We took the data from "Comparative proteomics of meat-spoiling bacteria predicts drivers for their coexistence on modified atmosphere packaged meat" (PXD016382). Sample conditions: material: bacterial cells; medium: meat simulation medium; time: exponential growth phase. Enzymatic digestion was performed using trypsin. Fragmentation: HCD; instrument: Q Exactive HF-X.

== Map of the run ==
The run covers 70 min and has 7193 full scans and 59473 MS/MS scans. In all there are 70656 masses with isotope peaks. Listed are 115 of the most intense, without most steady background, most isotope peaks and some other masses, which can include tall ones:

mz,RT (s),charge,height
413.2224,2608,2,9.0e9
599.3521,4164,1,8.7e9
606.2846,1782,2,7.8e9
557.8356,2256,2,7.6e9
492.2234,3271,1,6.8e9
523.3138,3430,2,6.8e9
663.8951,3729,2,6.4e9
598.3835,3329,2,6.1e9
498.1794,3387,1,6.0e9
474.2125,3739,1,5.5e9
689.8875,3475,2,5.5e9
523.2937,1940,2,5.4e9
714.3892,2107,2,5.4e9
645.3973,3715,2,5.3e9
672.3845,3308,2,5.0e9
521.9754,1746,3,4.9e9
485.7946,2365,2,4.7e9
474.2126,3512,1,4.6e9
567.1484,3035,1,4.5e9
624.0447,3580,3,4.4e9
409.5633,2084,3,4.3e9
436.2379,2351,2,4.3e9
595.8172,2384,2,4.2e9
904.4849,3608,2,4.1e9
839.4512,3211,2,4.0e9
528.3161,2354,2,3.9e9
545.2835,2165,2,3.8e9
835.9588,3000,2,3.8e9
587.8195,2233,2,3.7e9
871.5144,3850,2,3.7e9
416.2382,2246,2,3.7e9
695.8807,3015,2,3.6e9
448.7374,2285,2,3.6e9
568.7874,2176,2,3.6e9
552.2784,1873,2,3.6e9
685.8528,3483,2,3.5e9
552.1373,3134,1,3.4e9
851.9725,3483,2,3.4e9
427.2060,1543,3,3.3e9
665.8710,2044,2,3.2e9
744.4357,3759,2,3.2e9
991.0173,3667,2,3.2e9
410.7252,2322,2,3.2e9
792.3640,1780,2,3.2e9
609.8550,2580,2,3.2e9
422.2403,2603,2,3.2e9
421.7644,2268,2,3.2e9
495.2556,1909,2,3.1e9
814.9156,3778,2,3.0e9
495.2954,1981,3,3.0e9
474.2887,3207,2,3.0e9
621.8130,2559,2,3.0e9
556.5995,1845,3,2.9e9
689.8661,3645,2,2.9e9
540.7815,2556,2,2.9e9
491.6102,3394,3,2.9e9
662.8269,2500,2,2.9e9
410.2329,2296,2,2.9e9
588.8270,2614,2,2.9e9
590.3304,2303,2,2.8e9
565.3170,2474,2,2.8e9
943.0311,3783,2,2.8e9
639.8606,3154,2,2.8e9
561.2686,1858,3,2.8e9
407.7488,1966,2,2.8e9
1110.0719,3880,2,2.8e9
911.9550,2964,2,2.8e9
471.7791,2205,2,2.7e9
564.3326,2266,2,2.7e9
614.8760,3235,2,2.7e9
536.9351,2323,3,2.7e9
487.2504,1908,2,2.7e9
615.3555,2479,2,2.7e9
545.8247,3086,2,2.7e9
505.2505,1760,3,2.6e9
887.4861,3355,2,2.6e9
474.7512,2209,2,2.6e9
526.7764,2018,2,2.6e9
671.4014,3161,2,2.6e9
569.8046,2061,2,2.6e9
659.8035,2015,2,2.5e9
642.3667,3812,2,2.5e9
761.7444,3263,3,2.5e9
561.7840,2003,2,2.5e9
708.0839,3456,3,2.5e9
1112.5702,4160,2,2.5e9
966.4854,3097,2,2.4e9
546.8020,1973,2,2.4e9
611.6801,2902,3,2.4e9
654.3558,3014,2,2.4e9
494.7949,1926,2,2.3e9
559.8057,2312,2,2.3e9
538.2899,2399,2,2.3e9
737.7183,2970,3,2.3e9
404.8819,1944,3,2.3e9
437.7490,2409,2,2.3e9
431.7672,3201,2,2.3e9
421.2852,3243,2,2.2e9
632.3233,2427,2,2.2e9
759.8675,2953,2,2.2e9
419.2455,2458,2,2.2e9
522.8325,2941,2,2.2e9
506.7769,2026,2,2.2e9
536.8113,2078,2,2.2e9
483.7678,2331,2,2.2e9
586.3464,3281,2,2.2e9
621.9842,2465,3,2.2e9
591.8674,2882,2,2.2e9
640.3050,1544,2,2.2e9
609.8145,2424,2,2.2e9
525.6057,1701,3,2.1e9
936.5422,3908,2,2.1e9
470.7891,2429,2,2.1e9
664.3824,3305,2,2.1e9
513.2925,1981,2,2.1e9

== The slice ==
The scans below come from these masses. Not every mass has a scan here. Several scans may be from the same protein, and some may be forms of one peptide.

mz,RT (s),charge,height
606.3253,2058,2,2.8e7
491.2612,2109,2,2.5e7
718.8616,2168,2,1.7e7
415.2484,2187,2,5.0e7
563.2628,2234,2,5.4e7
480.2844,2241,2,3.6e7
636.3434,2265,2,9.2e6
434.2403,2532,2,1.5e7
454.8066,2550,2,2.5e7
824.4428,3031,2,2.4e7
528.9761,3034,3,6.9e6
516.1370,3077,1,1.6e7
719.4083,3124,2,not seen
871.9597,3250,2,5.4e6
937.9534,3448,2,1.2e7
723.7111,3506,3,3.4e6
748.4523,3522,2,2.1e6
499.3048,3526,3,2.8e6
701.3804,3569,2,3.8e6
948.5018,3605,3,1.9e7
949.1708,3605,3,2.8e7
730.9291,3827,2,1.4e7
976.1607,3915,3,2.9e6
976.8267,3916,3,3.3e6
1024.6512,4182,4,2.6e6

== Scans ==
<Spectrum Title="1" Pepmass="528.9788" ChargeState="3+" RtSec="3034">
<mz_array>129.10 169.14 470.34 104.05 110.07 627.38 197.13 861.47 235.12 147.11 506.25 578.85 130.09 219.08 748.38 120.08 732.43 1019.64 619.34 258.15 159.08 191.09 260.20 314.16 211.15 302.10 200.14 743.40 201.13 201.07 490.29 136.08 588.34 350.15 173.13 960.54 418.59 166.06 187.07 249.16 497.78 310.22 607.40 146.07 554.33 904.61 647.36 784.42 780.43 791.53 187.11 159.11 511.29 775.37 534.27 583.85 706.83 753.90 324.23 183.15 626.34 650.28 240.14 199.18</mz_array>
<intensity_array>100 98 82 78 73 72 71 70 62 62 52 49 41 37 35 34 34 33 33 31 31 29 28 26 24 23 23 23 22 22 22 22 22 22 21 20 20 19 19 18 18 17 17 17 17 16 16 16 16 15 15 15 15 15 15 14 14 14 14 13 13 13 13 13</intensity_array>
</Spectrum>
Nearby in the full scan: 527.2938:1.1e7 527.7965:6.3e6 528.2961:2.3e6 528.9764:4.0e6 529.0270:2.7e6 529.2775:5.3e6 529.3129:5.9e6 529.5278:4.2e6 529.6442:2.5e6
Top candidate: MSLPHDLAIHPLLK (probable)
Peak identities: y1+ at 147.11; y2+ at 260.20; y4+ at 470.34; y5+ at 607.40; y7+ at 791.53; y8+ at 904.61; y9+ at 1019.64; y10++ at 578.85; y11++ at 627.38; y11+++ at 418.59; b2+ at 219.08; y1-H2O+ at 129.10; y1-NH3+ at 130.09; b2-H2O+ at 201.07; b3-H2O+ at 314.16; a2+ at 191.09; int. PLL at 324.23; int. PHD at 350.15; int. PHDLA at 534.27; int. PHDLAI at 647.36; Imm-M at 104.05; Imm-H at 110.07

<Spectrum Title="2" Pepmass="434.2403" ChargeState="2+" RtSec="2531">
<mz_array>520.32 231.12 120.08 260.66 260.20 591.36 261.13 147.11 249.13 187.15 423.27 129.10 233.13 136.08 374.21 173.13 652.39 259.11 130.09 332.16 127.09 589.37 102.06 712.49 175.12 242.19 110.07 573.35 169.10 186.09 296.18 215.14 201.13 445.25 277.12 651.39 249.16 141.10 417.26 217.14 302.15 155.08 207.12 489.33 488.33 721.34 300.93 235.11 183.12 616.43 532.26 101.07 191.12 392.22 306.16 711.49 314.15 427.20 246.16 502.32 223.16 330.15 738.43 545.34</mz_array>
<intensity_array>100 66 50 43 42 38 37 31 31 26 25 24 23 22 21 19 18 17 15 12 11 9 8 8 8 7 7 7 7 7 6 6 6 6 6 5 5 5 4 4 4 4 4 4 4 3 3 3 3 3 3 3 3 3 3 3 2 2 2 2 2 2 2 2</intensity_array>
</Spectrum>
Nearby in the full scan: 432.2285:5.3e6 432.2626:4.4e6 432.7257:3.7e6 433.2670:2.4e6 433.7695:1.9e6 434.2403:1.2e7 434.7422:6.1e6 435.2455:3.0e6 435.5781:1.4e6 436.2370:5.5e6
Top candidate: EFAPYLK (secure)
Peak identities: y1+ at 147.11; y2+ at 260.20; y3+ at 423.27; y4+ at 520.32; y4++ at 260.66; y5+ at 591.36; y5++ at 296.18; y6+ at 738.43; b2+ at 277.12; y1-H2O+ at 129.10; y1-NH3+ at 130.09; y2-H2O+ at 242.19; b2-H2O+ at 259.11; b3-H2O+ at 330.15; b4-H2O+ at 427.20; a1+ at 102.06; a2+ at 249.13; int. AP-CO at 141.10; int. AP at 169.10; int. PY-CO at 233.13; int. PY at 261.13; int. APY at 332.16; int. PYL at 374.21; int. APYL at 445.25; Imm-F at 120.08; Imm-Y at 136.08

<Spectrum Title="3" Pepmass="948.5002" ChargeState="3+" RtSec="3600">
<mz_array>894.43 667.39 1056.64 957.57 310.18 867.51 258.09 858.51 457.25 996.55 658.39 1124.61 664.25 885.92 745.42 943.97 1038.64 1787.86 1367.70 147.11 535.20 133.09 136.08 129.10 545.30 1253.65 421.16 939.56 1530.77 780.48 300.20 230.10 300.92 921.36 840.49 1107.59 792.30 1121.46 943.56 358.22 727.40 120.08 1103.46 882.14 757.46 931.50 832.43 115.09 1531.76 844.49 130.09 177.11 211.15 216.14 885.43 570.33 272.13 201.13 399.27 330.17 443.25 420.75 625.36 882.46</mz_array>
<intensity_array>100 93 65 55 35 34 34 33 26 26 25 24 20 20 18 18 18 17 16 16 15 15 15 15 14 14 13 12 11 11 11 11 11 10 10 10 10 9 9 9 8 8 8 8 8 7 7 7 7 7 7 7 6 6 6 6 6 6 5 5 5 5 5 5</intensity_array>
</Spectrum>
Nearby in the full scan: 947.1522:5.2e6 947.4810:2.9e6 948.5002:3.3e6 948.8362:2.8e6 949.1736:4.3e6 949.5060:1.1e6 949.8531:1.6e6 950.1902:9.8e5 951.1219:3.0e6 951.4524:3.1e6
Top candidate: SKSEIISIVVPC[Carbamidomethyl]YNEQESLPLFYK (secure)
Peak identities: y1+ at 147.11; y2+ at 310.18; y3+ at 457.25; y4+ at 570.33; y5+ at 667.39; y6+ at 780.48; y7+ at 867.51; y8+ at 996.55; y9+ at 1124.61; y10+ at 1253.65; y11+ at 1367.70; y12+ at 1530.77; y14+ at 1787.86; y14++ at 894.43; y15++ at 943.97; b2+ at 216.14; b5+ at 545.30; b6+ at 658.39; b7+ at 745.42; b8+ at 858.51; b9+ at 957.57; b10+ at 1056.64; y1-H2O+ at 129.10; y1-NH3+ at 130.09; y9-NH3+ at 1107.59; y14-H2O++ at 885.43; y14-NH3++ at 885.92; b8-H2O+ at 840.49; b8-H2O++ at 420.75; b9-H2O+ at 939.56; b10-H2O+ at 1038.64; int. IS at 201.13; int. LP at 211.15; int. PC[Carbamidomethyl]-CO at 230.10; int. PC[Carbamidomethyl] at 258.09; int. SIV at 300.20; int. SEI at 330.17; int. PLF at 358.22; int. SIVV at 399.27; int. PC[Carbamidomethyl]Y at 421.16; int. SEII at 443.25; int. PC[Carbamidomethyl]YN at 535.20; int. PC[Carbamidomethyl]YNE at 664.25; Imm-F at 120.08; Imm-Y at 136.08

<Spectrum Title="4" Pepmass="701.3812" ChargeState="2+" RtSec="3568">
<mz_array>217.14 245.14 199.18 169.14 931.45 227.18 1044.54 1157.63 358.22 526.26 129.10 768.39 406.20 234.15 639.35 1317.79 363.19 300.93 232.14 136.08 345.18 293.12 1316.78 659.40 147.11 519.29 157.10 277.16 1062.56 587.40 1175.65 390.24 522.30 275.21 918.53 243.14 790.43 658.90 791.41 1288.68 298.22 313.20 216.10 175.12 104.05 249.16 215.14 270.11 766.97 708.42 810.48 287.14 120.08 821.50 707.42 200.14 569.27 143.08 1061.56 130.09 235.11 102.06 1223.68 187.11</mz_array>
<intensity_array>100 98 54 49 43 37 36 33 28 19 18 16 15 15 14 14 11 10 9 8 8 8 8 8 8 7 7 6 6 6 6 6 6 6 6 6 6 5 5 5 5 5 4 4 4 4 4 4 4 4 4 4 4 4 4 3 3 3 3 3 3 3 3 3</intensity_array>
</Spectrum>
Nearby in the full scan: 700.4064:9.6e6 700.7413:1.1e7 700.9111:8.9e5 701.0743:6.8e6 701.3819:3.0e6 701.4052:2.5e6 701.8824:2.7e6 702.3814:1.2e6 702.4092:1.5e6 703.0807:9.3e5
Top candidate: IMILYELYESK (secure)
Peak identities: y1+ at 147.11; y2+ at 234.15; y3+ at 363.19; y4+ at 526.26; y5+ at 639.35; y6+ at 768.39; y7+ at 931.45; y8+ at 1044.54; y9+ at 1157.63; y10+ at 1288.68; b2+ at 245.14; b3+ at 358.22; y1-H2O+ at 129.10; y1-NH3+ at 130.09; y3-H2O+ at 345.18; a2+ at 217.14; int. IL-CO at 199.18; int. EL-CO at 215.14; int. IL at 227.18; int. EL at 243.14; int. LY-CO at 249.16; int. LY at 277.16; int. YE at 293.12; int. ILY at 390.24; int. LYE at 406.20; int. ILYE at 519.29; int. YELY at 569.27; Imm-E at 102.06; Imm-M at 104.05; Imm-Y at 136.08

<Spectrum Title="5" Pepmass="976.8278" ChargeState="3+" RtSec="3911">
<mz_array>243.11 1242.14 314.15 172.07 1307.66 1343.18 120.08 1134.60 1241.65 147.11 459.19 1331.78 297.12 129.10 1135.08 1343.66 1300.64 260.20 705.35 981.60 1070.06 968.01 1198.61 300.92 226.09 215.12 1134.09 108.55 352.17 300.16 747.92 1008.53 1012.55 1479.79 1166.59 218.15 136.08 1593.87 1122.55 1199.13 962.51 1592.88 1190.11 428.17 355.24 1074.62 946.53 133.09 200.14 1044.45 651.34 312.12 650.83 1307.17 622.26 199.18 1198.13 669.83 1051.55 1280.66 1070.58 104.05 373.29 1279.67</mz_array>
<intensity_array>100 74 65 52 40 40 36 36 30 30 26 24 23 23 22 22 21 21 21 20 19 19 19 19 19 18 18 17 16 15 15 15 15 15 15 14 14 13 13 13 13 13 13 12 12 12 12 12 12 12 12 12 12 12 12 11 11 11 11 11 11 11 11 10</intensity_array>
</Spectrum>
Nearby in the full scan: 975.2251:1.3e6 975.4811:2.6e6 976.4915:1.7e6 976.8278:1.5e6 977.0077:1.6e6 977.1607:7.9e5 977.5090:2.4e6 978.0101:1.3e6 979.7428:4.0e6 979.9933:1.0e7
Top candidate: NGAAMSQEDVTMVLSLIDKYQGVEEAK at M+2 (probable)
Peak identities: y1+ at 147.11; y2+ at 218.15; y9+ at 1051.55; y10+ at 1166.59; y11+ at 1279.67; y13+ at 1479.79; y14+ at 1592.88; y20++ at 1134.09; y21++ at 1198.13; y22++ at 1241.65; y23++ at 1307.17; b2+ at 172.07; b3+ at 243.11; b4+ at 314.15; y1-H2O+ at 129.10; y2-H2O+ at 200.14; b3-NH3+ at 226.09; b4-NH3+ at 297.12; b5-NH3+ at 428.17; a3+ at 215.12; Imm-M at 104.05; Imm-Y at 136.08; y20++ M+1 at 1134.60; y22++ M+1 at 1242.14; y11+ M+1 at 1280.66; y23++ M+1 at 1307.66; y14+ M+1 at 1593.87

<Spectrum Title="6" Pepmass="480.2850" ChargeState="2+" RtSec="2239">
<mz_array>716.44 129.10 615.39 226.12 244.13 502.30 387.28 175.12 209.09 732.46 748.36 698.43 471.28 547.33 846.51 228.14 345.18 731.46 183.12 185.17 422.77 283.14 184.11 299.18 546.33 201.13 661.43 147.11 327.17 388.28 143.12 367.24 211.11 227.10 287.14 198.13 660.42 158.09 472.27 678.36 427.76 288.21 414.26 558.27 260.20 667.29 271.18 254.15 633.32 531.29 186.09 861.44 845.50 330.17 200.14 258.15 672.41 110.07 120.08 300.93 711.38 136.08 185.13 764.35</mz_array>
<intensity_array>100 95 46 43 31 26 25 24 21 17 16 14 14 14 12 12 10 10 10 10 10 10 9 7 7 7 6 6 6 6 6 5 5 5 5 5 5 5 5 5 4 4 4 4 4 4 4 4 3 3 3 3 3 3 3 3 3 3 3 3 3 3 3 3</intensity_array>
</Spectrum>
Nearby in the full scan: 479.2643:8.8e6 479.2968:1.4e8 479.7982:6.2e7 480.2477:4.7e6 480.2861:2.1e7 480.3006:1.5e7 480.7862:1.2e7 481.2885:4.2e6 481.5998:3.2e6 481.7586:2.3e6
Top candidate: DKTLDVLR (secure)
Peak identities: y1+ at 175.12; y2+ at 288.21; y3+ at 387.28; y4+ at 502.30; y5+ at 615.39; y6+ at 716.44; y7++ at 422.77; b2+ at 244.13; b3+ at 345.18; y1-NH3+ at 158.09; y2-NH3+ at 271.18; y6-H2O+ at 698.43; y7-NH3++ at 414.26; b2-H2O+ at 226.12; b2-NH3+ at 227.10; b3-H2O+ at 327.17; p-H2O++ at 471.28; int. TLD at 330.17

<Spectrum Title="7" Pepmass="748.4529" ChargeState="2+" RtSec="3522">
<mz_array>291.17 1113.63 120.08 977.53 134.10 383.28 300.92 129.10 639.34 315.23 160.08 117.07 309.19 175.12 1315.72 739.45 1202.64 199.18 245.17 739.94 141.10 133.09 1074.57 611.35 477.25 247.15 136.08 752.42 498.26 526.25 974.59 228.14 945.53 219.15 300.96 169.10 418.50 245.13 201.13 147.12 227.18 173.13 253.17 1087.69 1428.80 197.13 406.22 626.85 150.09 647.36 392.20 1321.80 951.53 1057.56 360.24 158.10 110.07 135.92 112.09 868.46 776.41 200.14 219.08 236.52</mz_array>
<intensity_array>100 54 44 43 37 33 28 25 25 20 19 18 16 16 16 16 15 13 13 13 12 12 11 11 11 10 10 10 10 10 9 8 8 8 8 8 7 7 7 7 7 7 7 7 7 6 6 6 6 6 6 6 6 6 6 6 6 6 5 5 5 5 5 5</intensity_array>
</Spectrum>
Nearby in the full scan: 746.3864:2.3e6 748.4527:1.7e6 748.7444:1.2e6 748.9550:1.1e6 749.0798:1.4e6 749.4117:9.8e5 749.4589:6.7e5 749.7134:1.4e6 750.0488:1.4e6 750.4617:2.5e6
Top candidate: LLRPAYFILFSR (secure)
Peak identities: y1+ at 175.12; y7+ at 945.53; y9+ at 1113.63; b2+ at 227.18; b3+ at 383.28; b8+ at 974.59; b9+ at 1087.69; b11+ at 1321.80; y1-NH3+ at 158.10; y2-NH3+ at 245.13; y10-NH3++ at 626.85; a2+ at 199.18; p-H2O++ at 739.45; p-NH3++ at 739.94; Imm-R-NH3 at 112.09; Imm-F at 120.08; Imm-Y at 136.08

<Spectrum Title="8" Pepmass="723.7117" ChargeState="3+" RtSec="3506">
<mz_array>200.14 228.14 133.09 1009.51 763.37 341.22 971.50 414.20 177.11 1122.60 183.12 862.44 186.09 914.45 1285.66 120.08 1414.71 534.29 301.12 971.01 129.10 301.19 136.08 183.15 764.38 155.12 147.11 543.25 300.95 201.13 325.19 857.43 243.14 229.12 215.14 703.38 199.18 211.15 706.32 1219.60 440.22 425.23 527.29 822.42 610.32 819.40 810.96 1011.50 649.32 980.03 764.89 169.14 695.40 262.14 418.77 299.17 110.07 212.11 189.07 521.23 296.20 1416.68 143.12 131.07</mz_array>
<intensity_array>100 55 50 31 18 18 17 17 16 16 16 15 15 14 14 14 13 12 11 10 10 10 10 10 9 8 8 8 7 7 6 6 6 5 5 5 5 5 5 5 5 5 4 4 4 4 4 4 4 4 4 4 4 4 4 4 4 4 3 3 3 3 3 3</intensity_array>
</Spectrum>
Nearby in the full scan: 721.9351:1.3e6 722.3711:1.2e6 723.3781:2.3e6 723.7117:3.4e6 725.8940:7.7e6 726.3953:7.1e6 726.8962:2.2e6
Top candidate: NLINADIEYIFVNDGSKDK at M+1 (probable)
Peak identities: y1+ at 147.11; y2+ at 262.14; y5+ at 534.29; y6+ at 649.32; y7+ at 763.37; y8+ at 862.44; y9+ at 1009.51; y10+ at 1122.60; y11+ at 1285.66; y12+ at 1414.71; y15++ at 857.43; y16++ at 914.45; b2+ at 228.14; b3+ at 341.22; b18++ at 1011.50; y1-H2O+ at 129.10; a2+ at 200.14; int. NA at 186.09; int. DI-CO at 201.13; int. IE-CO at 215.14; int. DI at 229.12; int. IE at 243.14; int. INA at 299.17; int. NAD at 301.12; int. INAD at 414.20; int. DIEY at 521.23; Imm-F at 120.08; Imm-Y at 136.08

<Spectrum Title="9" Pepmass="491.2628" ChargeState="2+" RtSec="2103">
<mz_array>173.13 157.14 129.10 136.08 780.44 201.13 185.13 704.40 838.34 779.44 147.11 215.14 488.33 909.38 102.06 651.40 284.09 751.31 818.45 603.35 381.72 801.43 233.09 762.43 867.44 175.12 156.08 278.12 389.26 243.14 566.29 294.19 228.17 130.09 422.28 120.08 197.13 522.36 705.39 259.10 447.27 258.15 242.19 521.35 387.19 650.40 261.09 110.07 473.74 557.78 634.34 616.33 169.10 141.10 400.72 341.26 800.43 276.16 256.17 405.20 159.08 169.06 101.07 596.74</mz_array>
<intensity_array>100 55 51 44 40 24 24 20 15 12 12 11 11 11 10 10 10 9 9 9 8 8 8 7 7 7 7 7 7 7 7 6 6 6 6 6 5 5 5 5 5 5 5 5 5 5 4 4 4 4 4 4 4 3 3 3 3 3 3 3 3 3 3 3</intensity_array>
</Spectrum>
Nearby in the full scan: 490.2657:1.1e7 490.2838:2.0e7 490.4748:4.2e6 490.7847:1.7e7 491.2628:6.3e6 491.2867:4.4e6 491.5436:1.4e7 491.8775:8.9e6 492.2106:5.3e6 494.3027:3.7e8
Top candidate: YNTDVTLR (secure)
Peak identities: y1+ at 175.12; y3+ at 389.26; y4+ at 488.33; y5+ at 603.35; y6+ at 704.40; y7+ at 818.45; b2+ at 278.12; y7-H2O+ at 800.43; y7-H2O++ at 400.72; b2-NH3+ at 261.09; Imm-Y at 136.08
Apparently also in the isolation window: SLEEVKFK, charge 2, m/z 490.28; its peaks: y1+ at 147.11; b2+ at 201.13; y2+ at 294.19; y3+ at 422.28; y4+ at 521.35; y5+ at 650.40; y6+ at 779.44

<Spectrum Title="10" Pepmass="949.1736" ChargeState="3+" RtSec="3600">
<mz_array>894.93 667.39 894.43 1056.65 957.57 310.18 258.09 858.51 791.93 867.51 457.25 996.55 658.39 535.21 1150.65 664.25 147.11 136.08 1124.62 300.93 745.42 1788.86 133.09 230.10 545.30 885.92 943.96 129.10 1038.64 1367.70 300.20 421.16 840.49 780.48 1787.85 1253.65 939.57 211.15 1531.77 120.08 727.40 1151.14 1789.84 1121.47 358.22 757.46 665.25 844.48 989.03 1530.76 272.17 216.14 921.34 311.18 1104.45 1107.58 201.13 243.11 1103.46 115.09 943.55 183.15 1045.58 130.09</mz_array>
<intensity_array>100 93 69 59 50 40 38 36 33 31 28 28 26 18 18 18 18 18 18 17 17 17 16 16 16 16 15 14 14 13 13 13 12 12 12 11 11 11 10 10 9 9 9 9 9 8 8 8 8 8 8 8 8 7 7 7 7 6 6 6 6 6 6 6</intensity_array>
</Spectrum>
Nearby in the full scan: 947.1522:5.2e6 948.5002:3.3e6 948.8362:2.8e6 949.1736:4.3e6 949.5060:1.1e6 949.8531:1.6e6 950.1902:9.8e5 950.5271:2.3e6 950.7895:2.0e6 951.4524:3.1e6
Top candidate: SKSEIISIVVPC[Carbamidomethyl]YNEQESLPLFYK at M+2 (secure)
Peak identities: y1+ at 147.11; y2+ at 310.18; y3+ at 457.25; y5+ at 667.39; y6+ at 780.48; y7+ at 867.51; y8+ at 996.55; y9+ at 1124.62; y10+ at 1253.65; y11+ at 1367.70; y12+ at 1530.76; y14+ at 1787.85; y14++ at 894.43; y15++ at 943.96; b2+ at 216.14; b5+ at 545.30; b6+ at 658.39; b7+ at 745.42; b8+ at 858.51; b9+ at 957.57; b10+ at 1056.65; y1-H2O+ at 129.10; y1-NH3+ at 130.09; y9-NH3+ at 1107.58; y14-NH3++ at 885.92; b7-H2O+ at 727.40; b8-H2O+ at 840.49; b9-H2O+ at 939.57; b10-H2O+ at 1038.64; int. LP-CO at 183.15; int. IS at 201.13; int. LP at 211.15; int. PC[Carbamidomethyl]-CO at 230.10; int. PC[Carbamidomethyl] at 258.09; int. SIV at 300.20; int. PLF at 358.22; int. PC[Carbamidomethyl]Y at 421.16; int. PC[Carbamidomethyl]YN at 535.21; int. PC[Carbamidomethyl]YNE at 664.25; Imm-F at 120.08; Imm-Y at 136.08; y14++ M+1 at 894.93; y12+ M+1 at 1531.77; y14+ M+1 at 1788.86

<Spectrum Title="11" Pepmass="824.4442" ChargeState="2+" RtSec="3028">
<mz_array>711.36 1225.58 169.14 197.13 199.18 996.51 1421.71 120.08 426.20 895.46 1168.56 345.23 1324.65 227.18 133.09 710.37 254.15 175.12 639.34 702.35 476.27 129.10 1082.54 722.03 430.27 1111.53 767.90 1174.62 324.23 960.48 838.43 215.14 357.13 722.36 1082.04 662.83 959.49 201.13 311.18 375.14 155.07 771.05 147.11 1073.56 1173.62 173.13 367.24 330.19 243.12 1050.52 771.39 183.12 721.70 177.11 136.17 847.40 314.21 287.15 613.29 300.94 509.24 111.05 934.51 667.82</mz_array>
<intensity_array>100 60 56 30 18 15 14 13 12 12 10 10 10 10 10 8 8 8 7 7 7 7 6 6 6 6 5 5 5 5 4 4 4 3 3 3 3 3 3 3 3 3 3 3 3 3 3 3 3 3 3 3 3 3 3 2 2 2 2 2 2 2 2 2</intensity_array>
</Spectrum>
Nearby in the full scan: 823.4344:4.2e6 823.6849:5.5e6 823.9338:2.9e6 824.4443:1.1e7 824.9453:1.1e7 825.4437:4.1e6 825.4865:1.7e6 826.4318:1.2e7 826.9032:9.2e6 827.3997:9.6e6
Top candidate: LLPVGGDTGQAYMGIR (secure)
Peak identities: y1+ at 175.12; y3+ at 345.23; y4+ at 476.27; y5+ at 639.34; y6+ at 710.37; y7+ at 838.43; y8+ at 895.46; y9+ at 996.51; y10+ at 1111.53; y11+ at 1168.56; y12+ at 1225.58; y12++ at 613.29; y13+ at 1324.65; y13++ at 662.83; y14+ at 1421.71; y14++ at 711.36; y15++ at 767.90; b2+ at 227.18; b3+ at 324.23; y14-H2O++ at 702.35; a2+ at 199.18; int. PV-CO at 169.14; int. PV at 197.13; int. PVG at 254.15; int. PVGG at 311.18; int. LPVG at 367.24; int. PVGGD at 426.20

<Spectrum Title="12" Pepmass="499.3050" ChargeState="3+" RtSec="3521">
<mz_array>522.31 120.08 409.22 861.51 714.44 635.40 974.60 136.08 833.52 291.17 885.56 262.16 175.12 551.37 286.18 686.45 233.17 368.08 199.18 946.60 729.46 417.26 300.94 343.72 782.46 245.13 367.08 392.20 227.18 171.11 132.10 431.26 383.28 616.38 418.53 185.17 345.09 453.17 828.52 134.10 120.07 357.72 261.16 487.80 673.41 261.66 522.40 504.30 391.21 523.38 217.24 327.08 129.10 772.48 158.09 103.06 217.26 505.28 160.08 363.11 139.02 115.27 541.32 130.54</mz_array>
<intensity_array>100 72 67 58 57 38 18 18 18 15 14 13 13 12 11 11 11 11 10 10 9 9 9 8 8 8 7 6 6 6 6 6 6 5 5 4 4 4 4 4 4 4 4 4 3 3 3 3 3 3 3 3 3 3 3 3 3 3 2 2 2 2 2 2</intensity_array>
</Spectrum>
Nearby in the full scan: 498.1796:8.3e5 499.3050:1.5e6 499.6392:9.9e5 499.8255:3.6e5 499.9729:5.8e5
Same neutral mass as scan 7, at another charge and at about the same time. Recurring here: that scan's b2+, b3+, b8+ and y1+.
Top candidate: LLRPAYFILFSR (secure)
Peak identities: y1+ at 175.12; y2+ at 262.16; y3+ at 409.22; y4+ at 522.31; y4++ at 261.66; y5+ at 635.40; y6+ at 782.46; b2+ at 227.18; b3+ at 383.28; b5+ at 551.37; b6+ at 714.44; b6++ at 357.72; b7+ at 861.51; b7++ at 431.26; b8+ at 974.60; b8++ at 487.80; y1-NH3+ at 158.09; y2-NH3+ at 245.13; y3-NH3+ at 392.20; y4-H2O+ at 504.30; y4-NH3+ at 505.28; a2+ at 199.18; a5+ at 523.38; a6+ at 686.45; a7+ at 833.52; a8+ at 946.60; int. FI-CO at 233.17; int. FI at 261.16; Imm-F at 120.08; Imm-Y at 136.08

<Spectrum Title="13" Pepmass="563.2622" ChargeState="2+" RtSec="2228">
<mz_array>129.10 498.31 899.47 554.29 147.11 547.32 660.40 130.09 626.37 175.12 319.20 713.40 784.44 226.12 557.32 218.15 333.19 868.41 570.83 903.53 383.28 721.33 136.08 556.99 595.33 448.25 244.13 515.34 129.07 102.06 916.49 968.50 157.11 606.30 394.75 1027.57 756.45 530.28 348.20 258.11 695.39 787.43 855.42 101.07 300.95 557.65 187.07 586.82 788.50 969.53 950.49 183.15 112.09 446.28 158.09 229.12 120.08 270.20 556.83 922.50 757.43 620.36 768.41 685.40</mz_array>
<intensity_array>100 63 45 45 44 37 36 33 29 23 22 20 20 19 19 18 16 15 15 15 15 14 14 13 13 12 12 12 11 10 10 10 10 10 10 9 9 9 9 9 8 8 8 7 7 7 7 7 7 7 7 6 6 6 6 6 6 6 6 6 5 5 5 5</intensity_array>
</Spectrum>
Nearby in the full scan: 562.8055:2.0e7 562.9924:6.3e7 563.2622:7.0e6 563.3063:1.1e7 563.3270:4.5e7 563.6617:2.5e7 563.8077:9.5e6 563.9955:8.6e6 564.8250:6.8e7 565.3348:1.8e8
Top candidate: AGEFDC[Carbamidomethyl]IGTR (probable)
Peak identities: y1+ at 175.12; y3+ at 333.19; y4+ at 446.28; y5+ at 606.30; y6+ at 721.33; y7+ at 868.41; b2+ at 129.07; b3+ at 258.11; y1-H2O+ at 157.11; y1-NH3+ at 158.09; a2+ at 101.07; Imm-E at 102.06; Imm-R-NH3 at 112.09; Imm-F at 120.08
Apparently also in the isolation window: RLMEIGSYR, charge 2, m/z 562.81; its peaks: b2+ at 270.20; b4+ at 530.28; y5+ at 595.33; b7+ at 787.43; y7+ at 855.42; b8+ at 950.49; y8+ at 968.50

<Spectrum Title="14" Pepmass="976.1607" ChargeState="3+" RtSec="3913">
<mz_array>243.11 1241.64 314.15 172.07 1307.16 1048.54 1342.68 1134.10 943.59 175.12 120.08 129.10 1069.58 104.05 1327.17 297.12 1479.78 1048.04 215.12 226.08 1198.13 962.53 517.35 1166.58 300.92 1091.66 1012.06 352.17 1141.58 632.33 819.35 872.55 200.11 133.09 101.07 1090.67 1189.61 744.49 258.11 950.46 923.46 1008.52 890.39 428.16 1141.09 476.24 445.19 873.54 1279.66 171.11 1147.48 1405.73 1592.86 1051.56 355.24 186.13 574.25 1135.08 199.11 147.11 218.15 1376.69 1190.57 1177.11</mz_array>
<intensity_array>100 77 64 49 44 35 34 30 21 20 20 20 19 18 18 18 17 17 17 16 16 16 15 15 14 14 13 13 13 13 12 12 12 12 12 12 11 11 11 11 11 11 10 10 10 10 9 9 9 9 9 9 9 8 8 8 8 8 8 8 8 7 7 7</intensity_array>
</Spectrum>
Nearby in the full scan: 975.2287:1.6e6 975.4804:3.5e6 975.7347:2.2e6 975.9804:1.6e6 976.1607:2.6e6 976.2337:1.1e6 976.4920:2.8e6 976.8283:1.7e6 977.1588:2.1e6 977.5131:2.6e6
Top candidate: NGAAMSQEDVTMVLSLIDKYQGVEEAK (secure)
Peak identities: y1+ at 147.11; y2+ at 218.15; y4+ at 476.24; y6+ at 632.33; y8+ at 923.46; y9+ at 1051.56; y10+ at 1166.58; y11+ at 1279.66; y13+ at 1479.78; y17++ at 962.53; y18++ at 1012.06; y19++ at 1069.58; y20++ at 1134.10; y21++ at 1198.13; y22++ at 1241.64; y23++ at 1307.16; y24++ at 1342.68; b2+ at 172.07; b3+ at 243.11; b4+ at 314.15; b5+ at 445.19; y1-H2O+ at 129.10; y21-NH3++ at 1189.61; b3-NH3+ at 226.08; b4-NH3+ at 297.12; b5-NH3+ at 428.16; a3+ at 215.12; int. GAA at 200.11; int. QE at 258.11; Imm-Q at 101.07; Imm-M at 104.05

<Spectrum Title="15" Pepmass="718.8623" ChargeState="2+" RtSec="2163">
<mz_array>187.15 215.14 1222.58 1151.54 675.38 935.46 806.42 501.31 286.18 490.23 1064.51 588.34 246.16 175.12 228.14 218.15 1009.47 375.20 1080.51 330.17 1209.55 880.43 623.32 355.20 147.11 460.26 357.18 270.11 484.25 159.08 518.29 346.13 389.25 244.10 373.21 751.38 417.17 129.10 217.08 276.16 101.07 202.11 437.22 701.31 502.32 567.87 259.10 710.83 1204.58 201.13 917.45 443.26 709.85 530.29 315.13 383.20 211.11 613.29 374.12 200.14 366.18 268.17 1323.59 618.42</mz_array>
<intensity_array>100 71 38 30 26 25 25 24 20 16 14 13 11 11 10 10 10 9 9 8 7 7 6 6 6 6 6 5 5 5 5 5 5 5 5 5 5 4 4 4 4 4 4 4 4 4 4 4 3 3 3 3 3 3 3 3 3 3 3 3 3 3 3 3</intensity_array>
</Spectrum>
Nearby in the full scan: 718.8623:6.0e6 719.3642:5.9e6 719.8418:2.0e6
Top candidate: TLASEEMSSPSVAK (secure)
Peak identities: y1+ at 147.11; y2+ at 218.15; y5+ at 501.31; y6+ at 588.34; y7+ at 675.38; y8+ at 806.42; y9+ at 935.46; y10+ at 1064.51; y11+ at 1151.54; y12+ at 1222.58; b2+ at 215.14; b3+ at 286.18; b4+ at 373.21; y1-H2O+ at 129.10; y2-H2O+ at 200.14; y2-NH3+ at 201.13; y9-H2O+ at 917.45; y12-H2O+ at 1204.58; b3-H2O+ at 268.17; b4-H2O+ at 355.20; b5-H2O+ at 484.25; b6-H2O+ at 613.29; a2+ at 187.15; p-H2O++ at 709.85; int. AS at 159.08; int. SE at 217.08; int. EE at 259.10; int. SEE at 346.13; int. ASEE at 417.17

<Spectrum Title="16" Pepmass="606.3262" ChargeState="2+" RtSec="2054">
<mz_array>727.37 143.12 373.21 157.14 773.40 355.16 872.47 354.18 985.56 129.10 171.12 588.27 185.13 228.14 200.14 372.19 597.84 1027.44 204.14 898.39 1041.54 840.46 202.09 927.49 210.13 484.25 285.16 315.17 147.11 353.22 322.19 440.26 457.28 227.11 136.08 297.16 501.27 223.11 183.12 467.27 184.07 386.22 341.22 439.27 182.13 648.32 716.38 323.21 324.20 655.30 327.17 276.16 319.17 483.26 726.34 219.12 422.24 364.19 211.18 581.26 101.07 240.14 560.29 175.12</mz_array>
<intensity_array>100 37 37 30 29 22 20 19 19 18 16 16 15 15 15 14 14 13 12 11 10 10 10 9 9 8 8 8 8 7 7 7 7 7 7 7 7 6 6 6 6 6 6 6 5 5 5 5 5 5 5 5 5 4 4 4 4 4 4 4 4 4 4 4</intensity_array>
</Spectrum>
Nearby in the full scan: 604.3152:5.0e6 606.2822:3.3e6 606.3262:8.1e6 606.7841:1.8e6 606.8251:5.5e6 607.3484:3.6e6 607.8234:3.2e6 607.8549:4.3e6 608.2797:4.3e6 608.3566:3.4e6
Top candidate: GINSLPEQPEK (secure)
Peak identities: y1+ at 147.11; y2+ at 276.16; y3+ at 373.21; y4+ at 501.27; y6+ at 727.37; y6++ at 364.19; y7+ at 840.46; y8+ at 927.49; y9+ at 1041.54; b2+ at 171.12; b3+ at 285.16; b4+ at 372.19; y1-H2O+ at 129.10; y4-H2O+ at 483.26; y4-NH3+ at 484.25; b4-H2O+ at 354.18; b4-NH3+ at 355.16; b5-H2O+ at 467.27; a2+ at 143.12; int. NS-H2O at 184.07; int. NS at 202.09; int. PE at 227.11; int. INS-H2O at 297.16; int. INS at 315.17; int. PEQPE at 581.26; Imm-Q at 101.07
Apparently also in the isolation window: QVIVGGVNSPSR, charge 2, m/z 606.85; its peaks: y1+ at 175.12; b2+ at 228.14; b3+ at 341.22; y5+ at 560.29; y7+ at 716.38; y8+ at 773.40; y9+ at 872.47; y10+ at 985.56

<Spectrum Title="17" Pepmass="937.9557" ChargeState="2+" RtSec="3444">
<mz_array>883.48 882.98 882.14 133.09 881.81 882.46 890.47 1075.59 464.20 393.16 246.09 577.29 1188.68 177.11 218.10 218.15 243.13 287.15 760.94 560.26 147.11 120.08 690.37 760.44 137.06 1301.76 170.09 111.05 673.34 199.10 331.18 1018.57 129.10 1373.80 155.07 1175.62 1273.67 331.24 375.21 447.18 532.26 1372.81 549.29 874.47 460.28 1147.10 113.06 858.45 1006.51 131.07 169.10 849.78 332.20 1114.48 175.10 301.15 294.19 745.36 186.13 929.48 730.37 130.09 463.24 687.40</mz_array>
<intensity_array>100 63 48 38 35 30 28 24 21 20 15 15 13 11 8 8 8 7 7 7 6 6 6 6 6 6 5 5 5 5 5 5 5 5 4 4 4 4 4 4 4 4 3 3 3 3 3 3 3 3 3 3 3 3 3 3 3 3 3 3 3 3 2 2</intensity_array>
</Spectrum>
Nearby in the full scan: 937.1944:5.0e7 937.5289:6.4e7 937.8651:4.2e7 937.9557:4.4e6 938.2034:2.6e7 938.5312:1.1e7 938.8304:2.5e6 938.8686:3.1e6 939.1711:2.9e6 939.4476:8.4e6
Top candidate: TAQLFSLSC[Carbamidomethyl]FEGAQMGK (uncertain)
Peak identities: y1+ at 147.11; y10+ at 1114.48; b3+ at 301.15; y1-NH3+ at 130.09; Imm-F at 120.08

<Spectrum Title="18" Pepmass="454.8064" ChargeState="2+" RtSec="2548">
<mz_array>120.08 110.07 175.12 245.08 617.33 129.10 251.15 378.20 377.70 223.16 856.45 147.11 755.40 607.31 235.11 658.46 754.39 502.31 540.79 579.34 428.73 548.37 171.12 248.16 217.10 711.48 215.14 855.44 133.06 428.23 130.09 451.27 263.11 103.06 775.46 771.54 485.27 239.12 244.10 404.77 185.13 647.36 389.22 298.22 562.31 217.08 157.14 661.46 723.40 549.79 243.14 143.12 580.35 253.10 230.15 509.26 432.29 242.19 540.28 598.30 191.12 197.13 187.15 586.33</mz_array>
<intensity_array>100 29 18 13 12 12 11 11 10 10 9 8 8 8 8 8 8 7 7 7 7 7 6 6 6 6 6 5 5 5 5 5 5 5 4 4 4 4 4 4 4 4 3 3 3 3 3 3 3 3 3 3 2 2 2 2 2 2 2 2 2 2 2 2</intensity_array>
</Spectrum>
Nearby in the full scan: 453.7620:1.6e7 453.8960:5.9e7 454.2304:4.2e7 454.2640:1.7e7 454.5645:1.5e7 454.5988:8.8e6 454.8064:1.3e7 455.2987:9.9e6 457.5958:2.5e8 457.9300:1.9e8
Top candidate: HLLLALTK (secure)
Peak identities: y1+ at 147.11; y2+ at 248.16; y4+ at 432.29; y6+ at 658.46; y7+ at 771.54; b2+ at 251.15; b5+ at 548.37; y1-H2O+ at 129.10; y1-NH3+ at 130.09; y2-H2O+ at 230.15; a2+ at 223.16; Imm-H at 110.07
Apparently also in the isolation window: FDELTHDLVDR, charge 3, m/z 453.90; its peaks: y1+ at 175.12; b2+ at 263.11; y3+ at 389.22; y4+ at 502.31; y5+ at 617.33; y6+ at 754.39; y7+ at 855.44

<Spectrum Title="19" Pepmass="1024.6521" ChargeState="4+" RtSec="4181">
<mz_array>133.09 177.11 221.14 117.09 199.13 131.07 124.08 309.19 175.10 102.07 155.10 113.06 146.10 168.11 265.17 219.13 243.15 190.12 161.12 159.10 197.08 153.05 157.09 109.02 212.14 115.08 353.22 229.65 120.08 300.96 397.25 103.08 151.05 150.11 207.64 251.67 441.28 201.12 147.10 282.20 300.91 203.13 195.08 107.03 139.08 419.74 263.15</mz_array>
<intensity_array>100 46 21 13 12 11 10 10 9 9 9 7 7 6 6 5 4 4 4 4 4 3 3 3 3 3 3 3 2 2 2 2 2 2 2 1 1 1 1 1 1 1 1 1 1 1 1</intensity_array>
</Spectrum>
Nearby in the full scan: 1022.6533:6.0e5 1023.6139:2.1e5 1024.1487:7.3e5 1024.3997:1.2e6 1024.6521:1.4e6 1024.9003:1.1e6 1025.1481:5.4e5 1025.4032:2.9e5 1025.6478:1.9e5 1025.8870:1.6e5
Top candidate: unassigned

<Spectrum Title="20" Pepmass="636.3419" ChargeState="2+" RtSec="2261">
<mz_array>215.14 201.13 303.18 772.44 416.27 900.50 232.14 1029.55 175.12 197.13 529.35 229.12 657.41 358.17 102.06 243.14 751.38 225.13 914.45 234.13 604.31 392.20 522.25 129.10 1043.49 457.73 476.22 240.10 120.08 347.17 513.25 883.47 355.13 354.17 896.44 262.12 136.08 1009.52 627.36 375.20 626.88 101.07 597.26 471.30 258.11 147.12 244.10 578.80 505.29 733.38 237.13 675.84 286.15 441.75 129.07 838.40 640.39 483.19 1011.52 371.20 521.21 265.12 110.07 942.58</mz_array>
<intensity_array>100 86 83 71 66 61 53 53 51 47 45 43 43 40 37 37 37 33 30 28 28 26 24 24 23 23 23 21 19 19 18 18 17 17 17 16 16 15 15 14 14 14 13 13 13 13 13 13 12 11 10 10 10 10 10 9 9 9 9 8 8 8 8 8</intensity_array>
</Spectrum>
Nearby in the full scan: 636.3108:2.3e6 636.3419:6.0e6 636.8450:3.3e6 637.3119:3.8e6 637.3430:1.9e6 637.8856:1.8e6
Top candidate: ELEQDQLIQR (secure)
Peak identities: y1+ at 175.12; y2+ at 303.18; y3+ at 416.27; y4+ at 529.35; y5+ at 657.41; y6+ at 772.44; y7+ at 900.50; y8+ at 1029.55; b2+ at 243.14; y2-NH3+ at 286.15; y5-NH3+ at 640.39; y7-NH3+ at 883.47; y7-H2O++ at 441.75; b2-H2O+ at 225.13; b3-H2O+ at 354.17; b5-H2O+ at 597.26; b7-H2O+ at 838.40; a1+ at 102.06; a2+ at 215.14; int. EQ-H2O at 240.10; int. QD at 244.10; int. EQ at 258.11; int. LEQ at 371.20; Imm-Q at 101.07

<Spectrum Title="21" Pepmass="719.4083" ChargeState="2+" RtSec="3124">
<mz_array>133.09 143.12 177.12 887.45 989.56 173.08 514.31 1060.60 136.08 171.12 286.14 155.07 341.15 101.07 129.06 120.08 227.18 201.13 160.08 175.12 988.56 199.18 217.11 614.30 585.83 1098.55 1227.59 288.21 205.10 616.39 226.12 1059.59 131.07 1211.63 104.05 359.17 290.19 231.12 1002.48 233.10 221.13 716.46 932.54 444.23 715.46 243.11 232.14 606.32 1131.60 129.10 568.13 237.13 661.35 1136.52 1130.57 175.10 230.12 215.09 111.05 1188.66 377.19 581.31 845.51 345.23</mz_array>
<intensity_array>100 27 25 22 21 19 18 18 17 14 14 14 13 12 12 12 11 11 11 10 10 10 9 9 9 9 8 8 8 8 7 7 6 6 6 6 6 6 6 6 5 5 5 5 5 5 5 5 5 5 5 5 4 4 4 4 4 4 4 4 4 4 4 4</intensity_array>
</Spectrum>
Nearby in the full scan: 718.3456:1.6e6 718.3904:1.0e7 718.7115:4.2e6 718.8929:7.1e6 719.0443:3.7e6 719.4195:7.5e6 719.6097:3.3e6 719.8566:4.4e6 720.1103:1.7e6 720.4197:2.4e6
Top candidate: ILIGELDQMHLR (probable)
Peak identities: y1+ at 175.12; y2+ at 288.21; y9+ at 1098.55; y10+ at 1211.63; y10++ at 606.32; b2+ at 227.18; a2+ at 199.18; Imm-Q at 101.07; Imm-M at 104.05
Apparently also in the isolation window: GLDISGVTHVYNYDIPQDPESYVHR, charge 4, m/z 719.36; its peaks: b2+ at 171.12; b3+ at 286.14; y5+ at 661.35; y7+ at 887.45; y8+ at 1002.48; y10+ at 1227.59

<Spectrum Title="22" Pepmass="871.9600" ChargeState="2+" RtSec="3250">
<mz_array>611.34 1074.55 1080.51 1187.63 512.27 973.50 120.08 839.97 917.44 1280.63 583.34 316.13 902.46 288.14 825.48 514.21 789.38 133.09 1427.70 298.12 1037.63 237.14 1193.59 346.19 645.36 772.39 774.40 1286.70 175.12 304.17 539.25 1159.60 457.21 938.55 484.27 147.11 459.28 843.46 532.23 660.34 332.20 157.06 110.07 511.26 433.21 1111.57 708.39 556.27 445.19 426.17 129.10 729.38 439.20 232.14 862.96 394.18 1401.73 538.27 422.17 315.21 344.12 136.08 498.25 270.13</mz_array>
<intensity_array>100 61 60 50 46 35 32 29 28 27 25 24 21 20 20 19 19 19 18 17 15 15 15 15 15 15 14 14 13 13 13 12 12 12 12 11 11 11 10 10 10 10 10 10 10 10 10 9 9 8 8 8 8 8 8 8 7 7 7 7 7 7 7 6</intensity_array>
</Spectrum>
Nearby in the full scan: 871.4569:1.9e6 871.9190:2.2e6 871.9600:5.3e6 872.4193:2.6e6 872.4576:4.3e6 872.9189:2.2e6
Top candidate: IGNGDVLTAQEWLNGR (secure)
Peak identities: y1+ at 175.12; y2+ at 232.14; y3+ at 346.19; y4+ at 459.28; y5+ at 645.36; y6+ at 774.40; y7+ at 902.46; y8+ at 973.50; y9+ at 1074.55; y10+ at 1187.63; y11+ at 1286.70; y12+ at 1401.73; b5+ at 457.21; b6+ at 556.27; b5-H2O+ at 439.20; b6-H2O+ at 538.27; b6-NH3+ at 539.25; int. GNGD at 344.12

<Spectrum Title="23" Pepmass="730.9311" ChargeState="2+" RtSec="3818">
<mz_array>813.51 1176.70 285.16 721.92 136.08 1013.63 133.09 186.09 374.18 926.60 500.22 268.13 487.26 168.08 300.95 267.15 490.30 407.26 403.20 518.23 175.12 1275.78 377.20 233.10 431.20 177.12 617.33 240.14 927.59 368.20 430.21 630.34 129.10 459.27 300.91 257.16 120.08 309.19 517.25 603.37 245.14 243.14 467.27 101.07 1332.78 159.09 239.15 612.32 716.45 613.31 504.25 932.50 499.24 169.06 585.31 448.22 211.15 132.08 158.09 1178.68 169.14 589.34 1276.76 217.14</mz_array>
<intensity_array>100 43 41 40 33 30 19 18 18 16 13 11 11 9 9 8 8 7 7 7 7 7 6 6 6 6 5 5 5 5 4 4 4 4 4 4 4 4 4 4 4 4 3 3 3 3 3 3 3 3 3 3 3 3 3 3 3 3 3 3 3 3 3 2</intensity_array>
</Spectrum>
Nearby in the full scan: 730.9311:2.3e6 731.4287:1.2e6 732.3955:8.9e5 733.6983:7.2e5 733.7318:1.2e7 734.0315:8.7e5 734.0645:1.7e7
Top candidate: QGVYSLPLILAMR (secure)
Peak identities: y1+ at 175.12; y3+ at 377.20; y6+ at 716.45; y7+ at 813.51; y7++ at 407.26; y8+ at 926.60; y9+ at 1013.63; y10+ at 1176.70; y12+ at 1332.78; b2+ at 186.09; b3+ at 285.16; b4+ at 448.22; b2-H2O+ at 168.08; b2-NH3+ at 169.06; b3-H2O+ at 267.15; b3-NH3+ at 268.13; b4-H2O+ at 430.21; b4-NH3+ at 431.20; b5-H2O+ at 517.25; b5-NH3+ at 518.23; b6-H2O+ at 630.34; a1+ at 101.07; a2+ at 158.09; a3+ at 257.16; p-H2O++ at 721.92; int. LP at 211.15; Imm-Y at 136.08

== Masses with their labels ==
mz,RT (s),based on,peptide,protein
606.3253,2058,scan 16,GINSLPEQPEK,Heptaprenyl diphosphate synthase (A0A2R7ZYA5)
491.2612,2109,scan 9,YNTDVTLR,Heptaprenyl diphosphate synthase (A0A2R7ZYA5)
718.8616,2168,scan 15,TLASEEMSSPSVAK,Phosphotransferase (A0A2R7ZZV2)
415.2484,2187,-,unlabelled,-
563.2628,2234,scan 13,AGEFDC[Carbamidomethyl]IGTR,Glycosyltransferase (A0A2R7ZXS3)
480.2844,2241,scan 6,DKTLDVLR,Glycosyltransferase (A0A2R7ZXS3)
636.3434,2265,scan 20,ELEQDQLIQR,Transcriptional regulator (A0A2R7ZR09)
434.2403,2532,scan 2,EFAPYLK,Heptaprenyl diphosphate synthase (A0A2R7ZYA5)
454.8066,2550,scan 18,HLLLALTK,Heptaprenyl diphosphate synthase (A0A2R7ZYA5)
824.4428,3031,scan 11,LLPVGGDTGQAYMGIR,Phosphotransferase (A0A2R7ZZV2)
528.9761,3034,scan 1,MSLPHDLAIHPLLK,Phosphotransferase (A0A2R7ZZV2)
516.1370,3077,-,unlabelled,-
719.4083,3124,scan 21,ILIGELDQMHLR,Heptaprenyl diphosphate synthase (A0A2R7ZYA5)
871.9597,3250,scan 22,IGNGDVLTAQEWLNGR,Phosphotransferase (A0A2R7ZZV2)
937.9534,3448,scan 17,TAQLFSLSC[Carbamidomethyl]FEGAQMGK (uncertain),"Heptaprenyl diphosphate synthase (A0A2R7ZYA5), if the peptide is right"
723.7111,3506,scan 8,NLINADIEYIFVNDGSKDK at M+1,-
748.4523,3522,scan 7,LLRPAYFILFSR,Heptaprenyl diphosphate synthase (A0A2R7ZYA5)
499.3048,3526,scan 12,LLRPAYFILFSR,Heptaprenyl diphosphate synthase (A0A2R7ZYA5)
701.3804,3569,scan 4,IMILYELYESK,Transcriptional regulator (A0A2R7ZR09)
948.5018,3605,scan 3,SKSEIISIVVPC[Carbamidomethyl]YNEQESLPLFYK,Glycosyltransferase (A0A2R7ZXS3)
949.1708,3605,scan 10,SKSEIISIVVPC[Carbamidomethyl]YNEQESLPLFYK at M+2,Glycosyltransferase (A0A2R7ZXS3)
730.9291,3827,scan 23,QGVYSLPLILAMR,Heptaprenyl diphosphate synthase (A0A2R7ZYA5)
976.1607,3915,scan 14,NGAAMSQEDVTMVLSLIDKYQGVEEAK,Heptaprenyl diphosphate synthase (A0A2R7ZYA5)
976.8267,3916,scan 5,NGAAMSQEDVTMVLSLIDKYQGVEEAK at M+2,Heptaprenyl diphosphate synthase (A0A2R7ZYA5)
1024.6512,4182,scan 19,unlabelled,-

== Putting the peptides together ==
- Scans 1, 11, 15 and 22: 4 peptides of Phosphotransferase (CKN69_08410, A0A2R7ZZV2). These scans cover residues 11-26, 59-88 and 122-135 of its 263 residues.
- Scans 2, 5, 7, 9, 12, 14, 16, 18, 21 and 23: 8 peptides of Heptaprenyl diphosphate synthase (CKN69_00745, A0A2R7ZYA5). These scans cover residues 49-60, 149-168, 240-252, 257-290 and 303-321 of its 328 residues. Scan 17 may belong here too.
- Scans 3, 6, 10 and 13: 3 peptides of Glycosyltransferase (CKN69_00240, A0A2R7ZXS3). These scans cover residues 2-25, 50-57 and 117-126 of its 316 residues.
- Scans 4 and 20: 2 peptides of Transcriptional regulator (CKN69_03330, A0A2R7ZR09). These scans cover residues 19-29 and 54-63 of its 112 residues.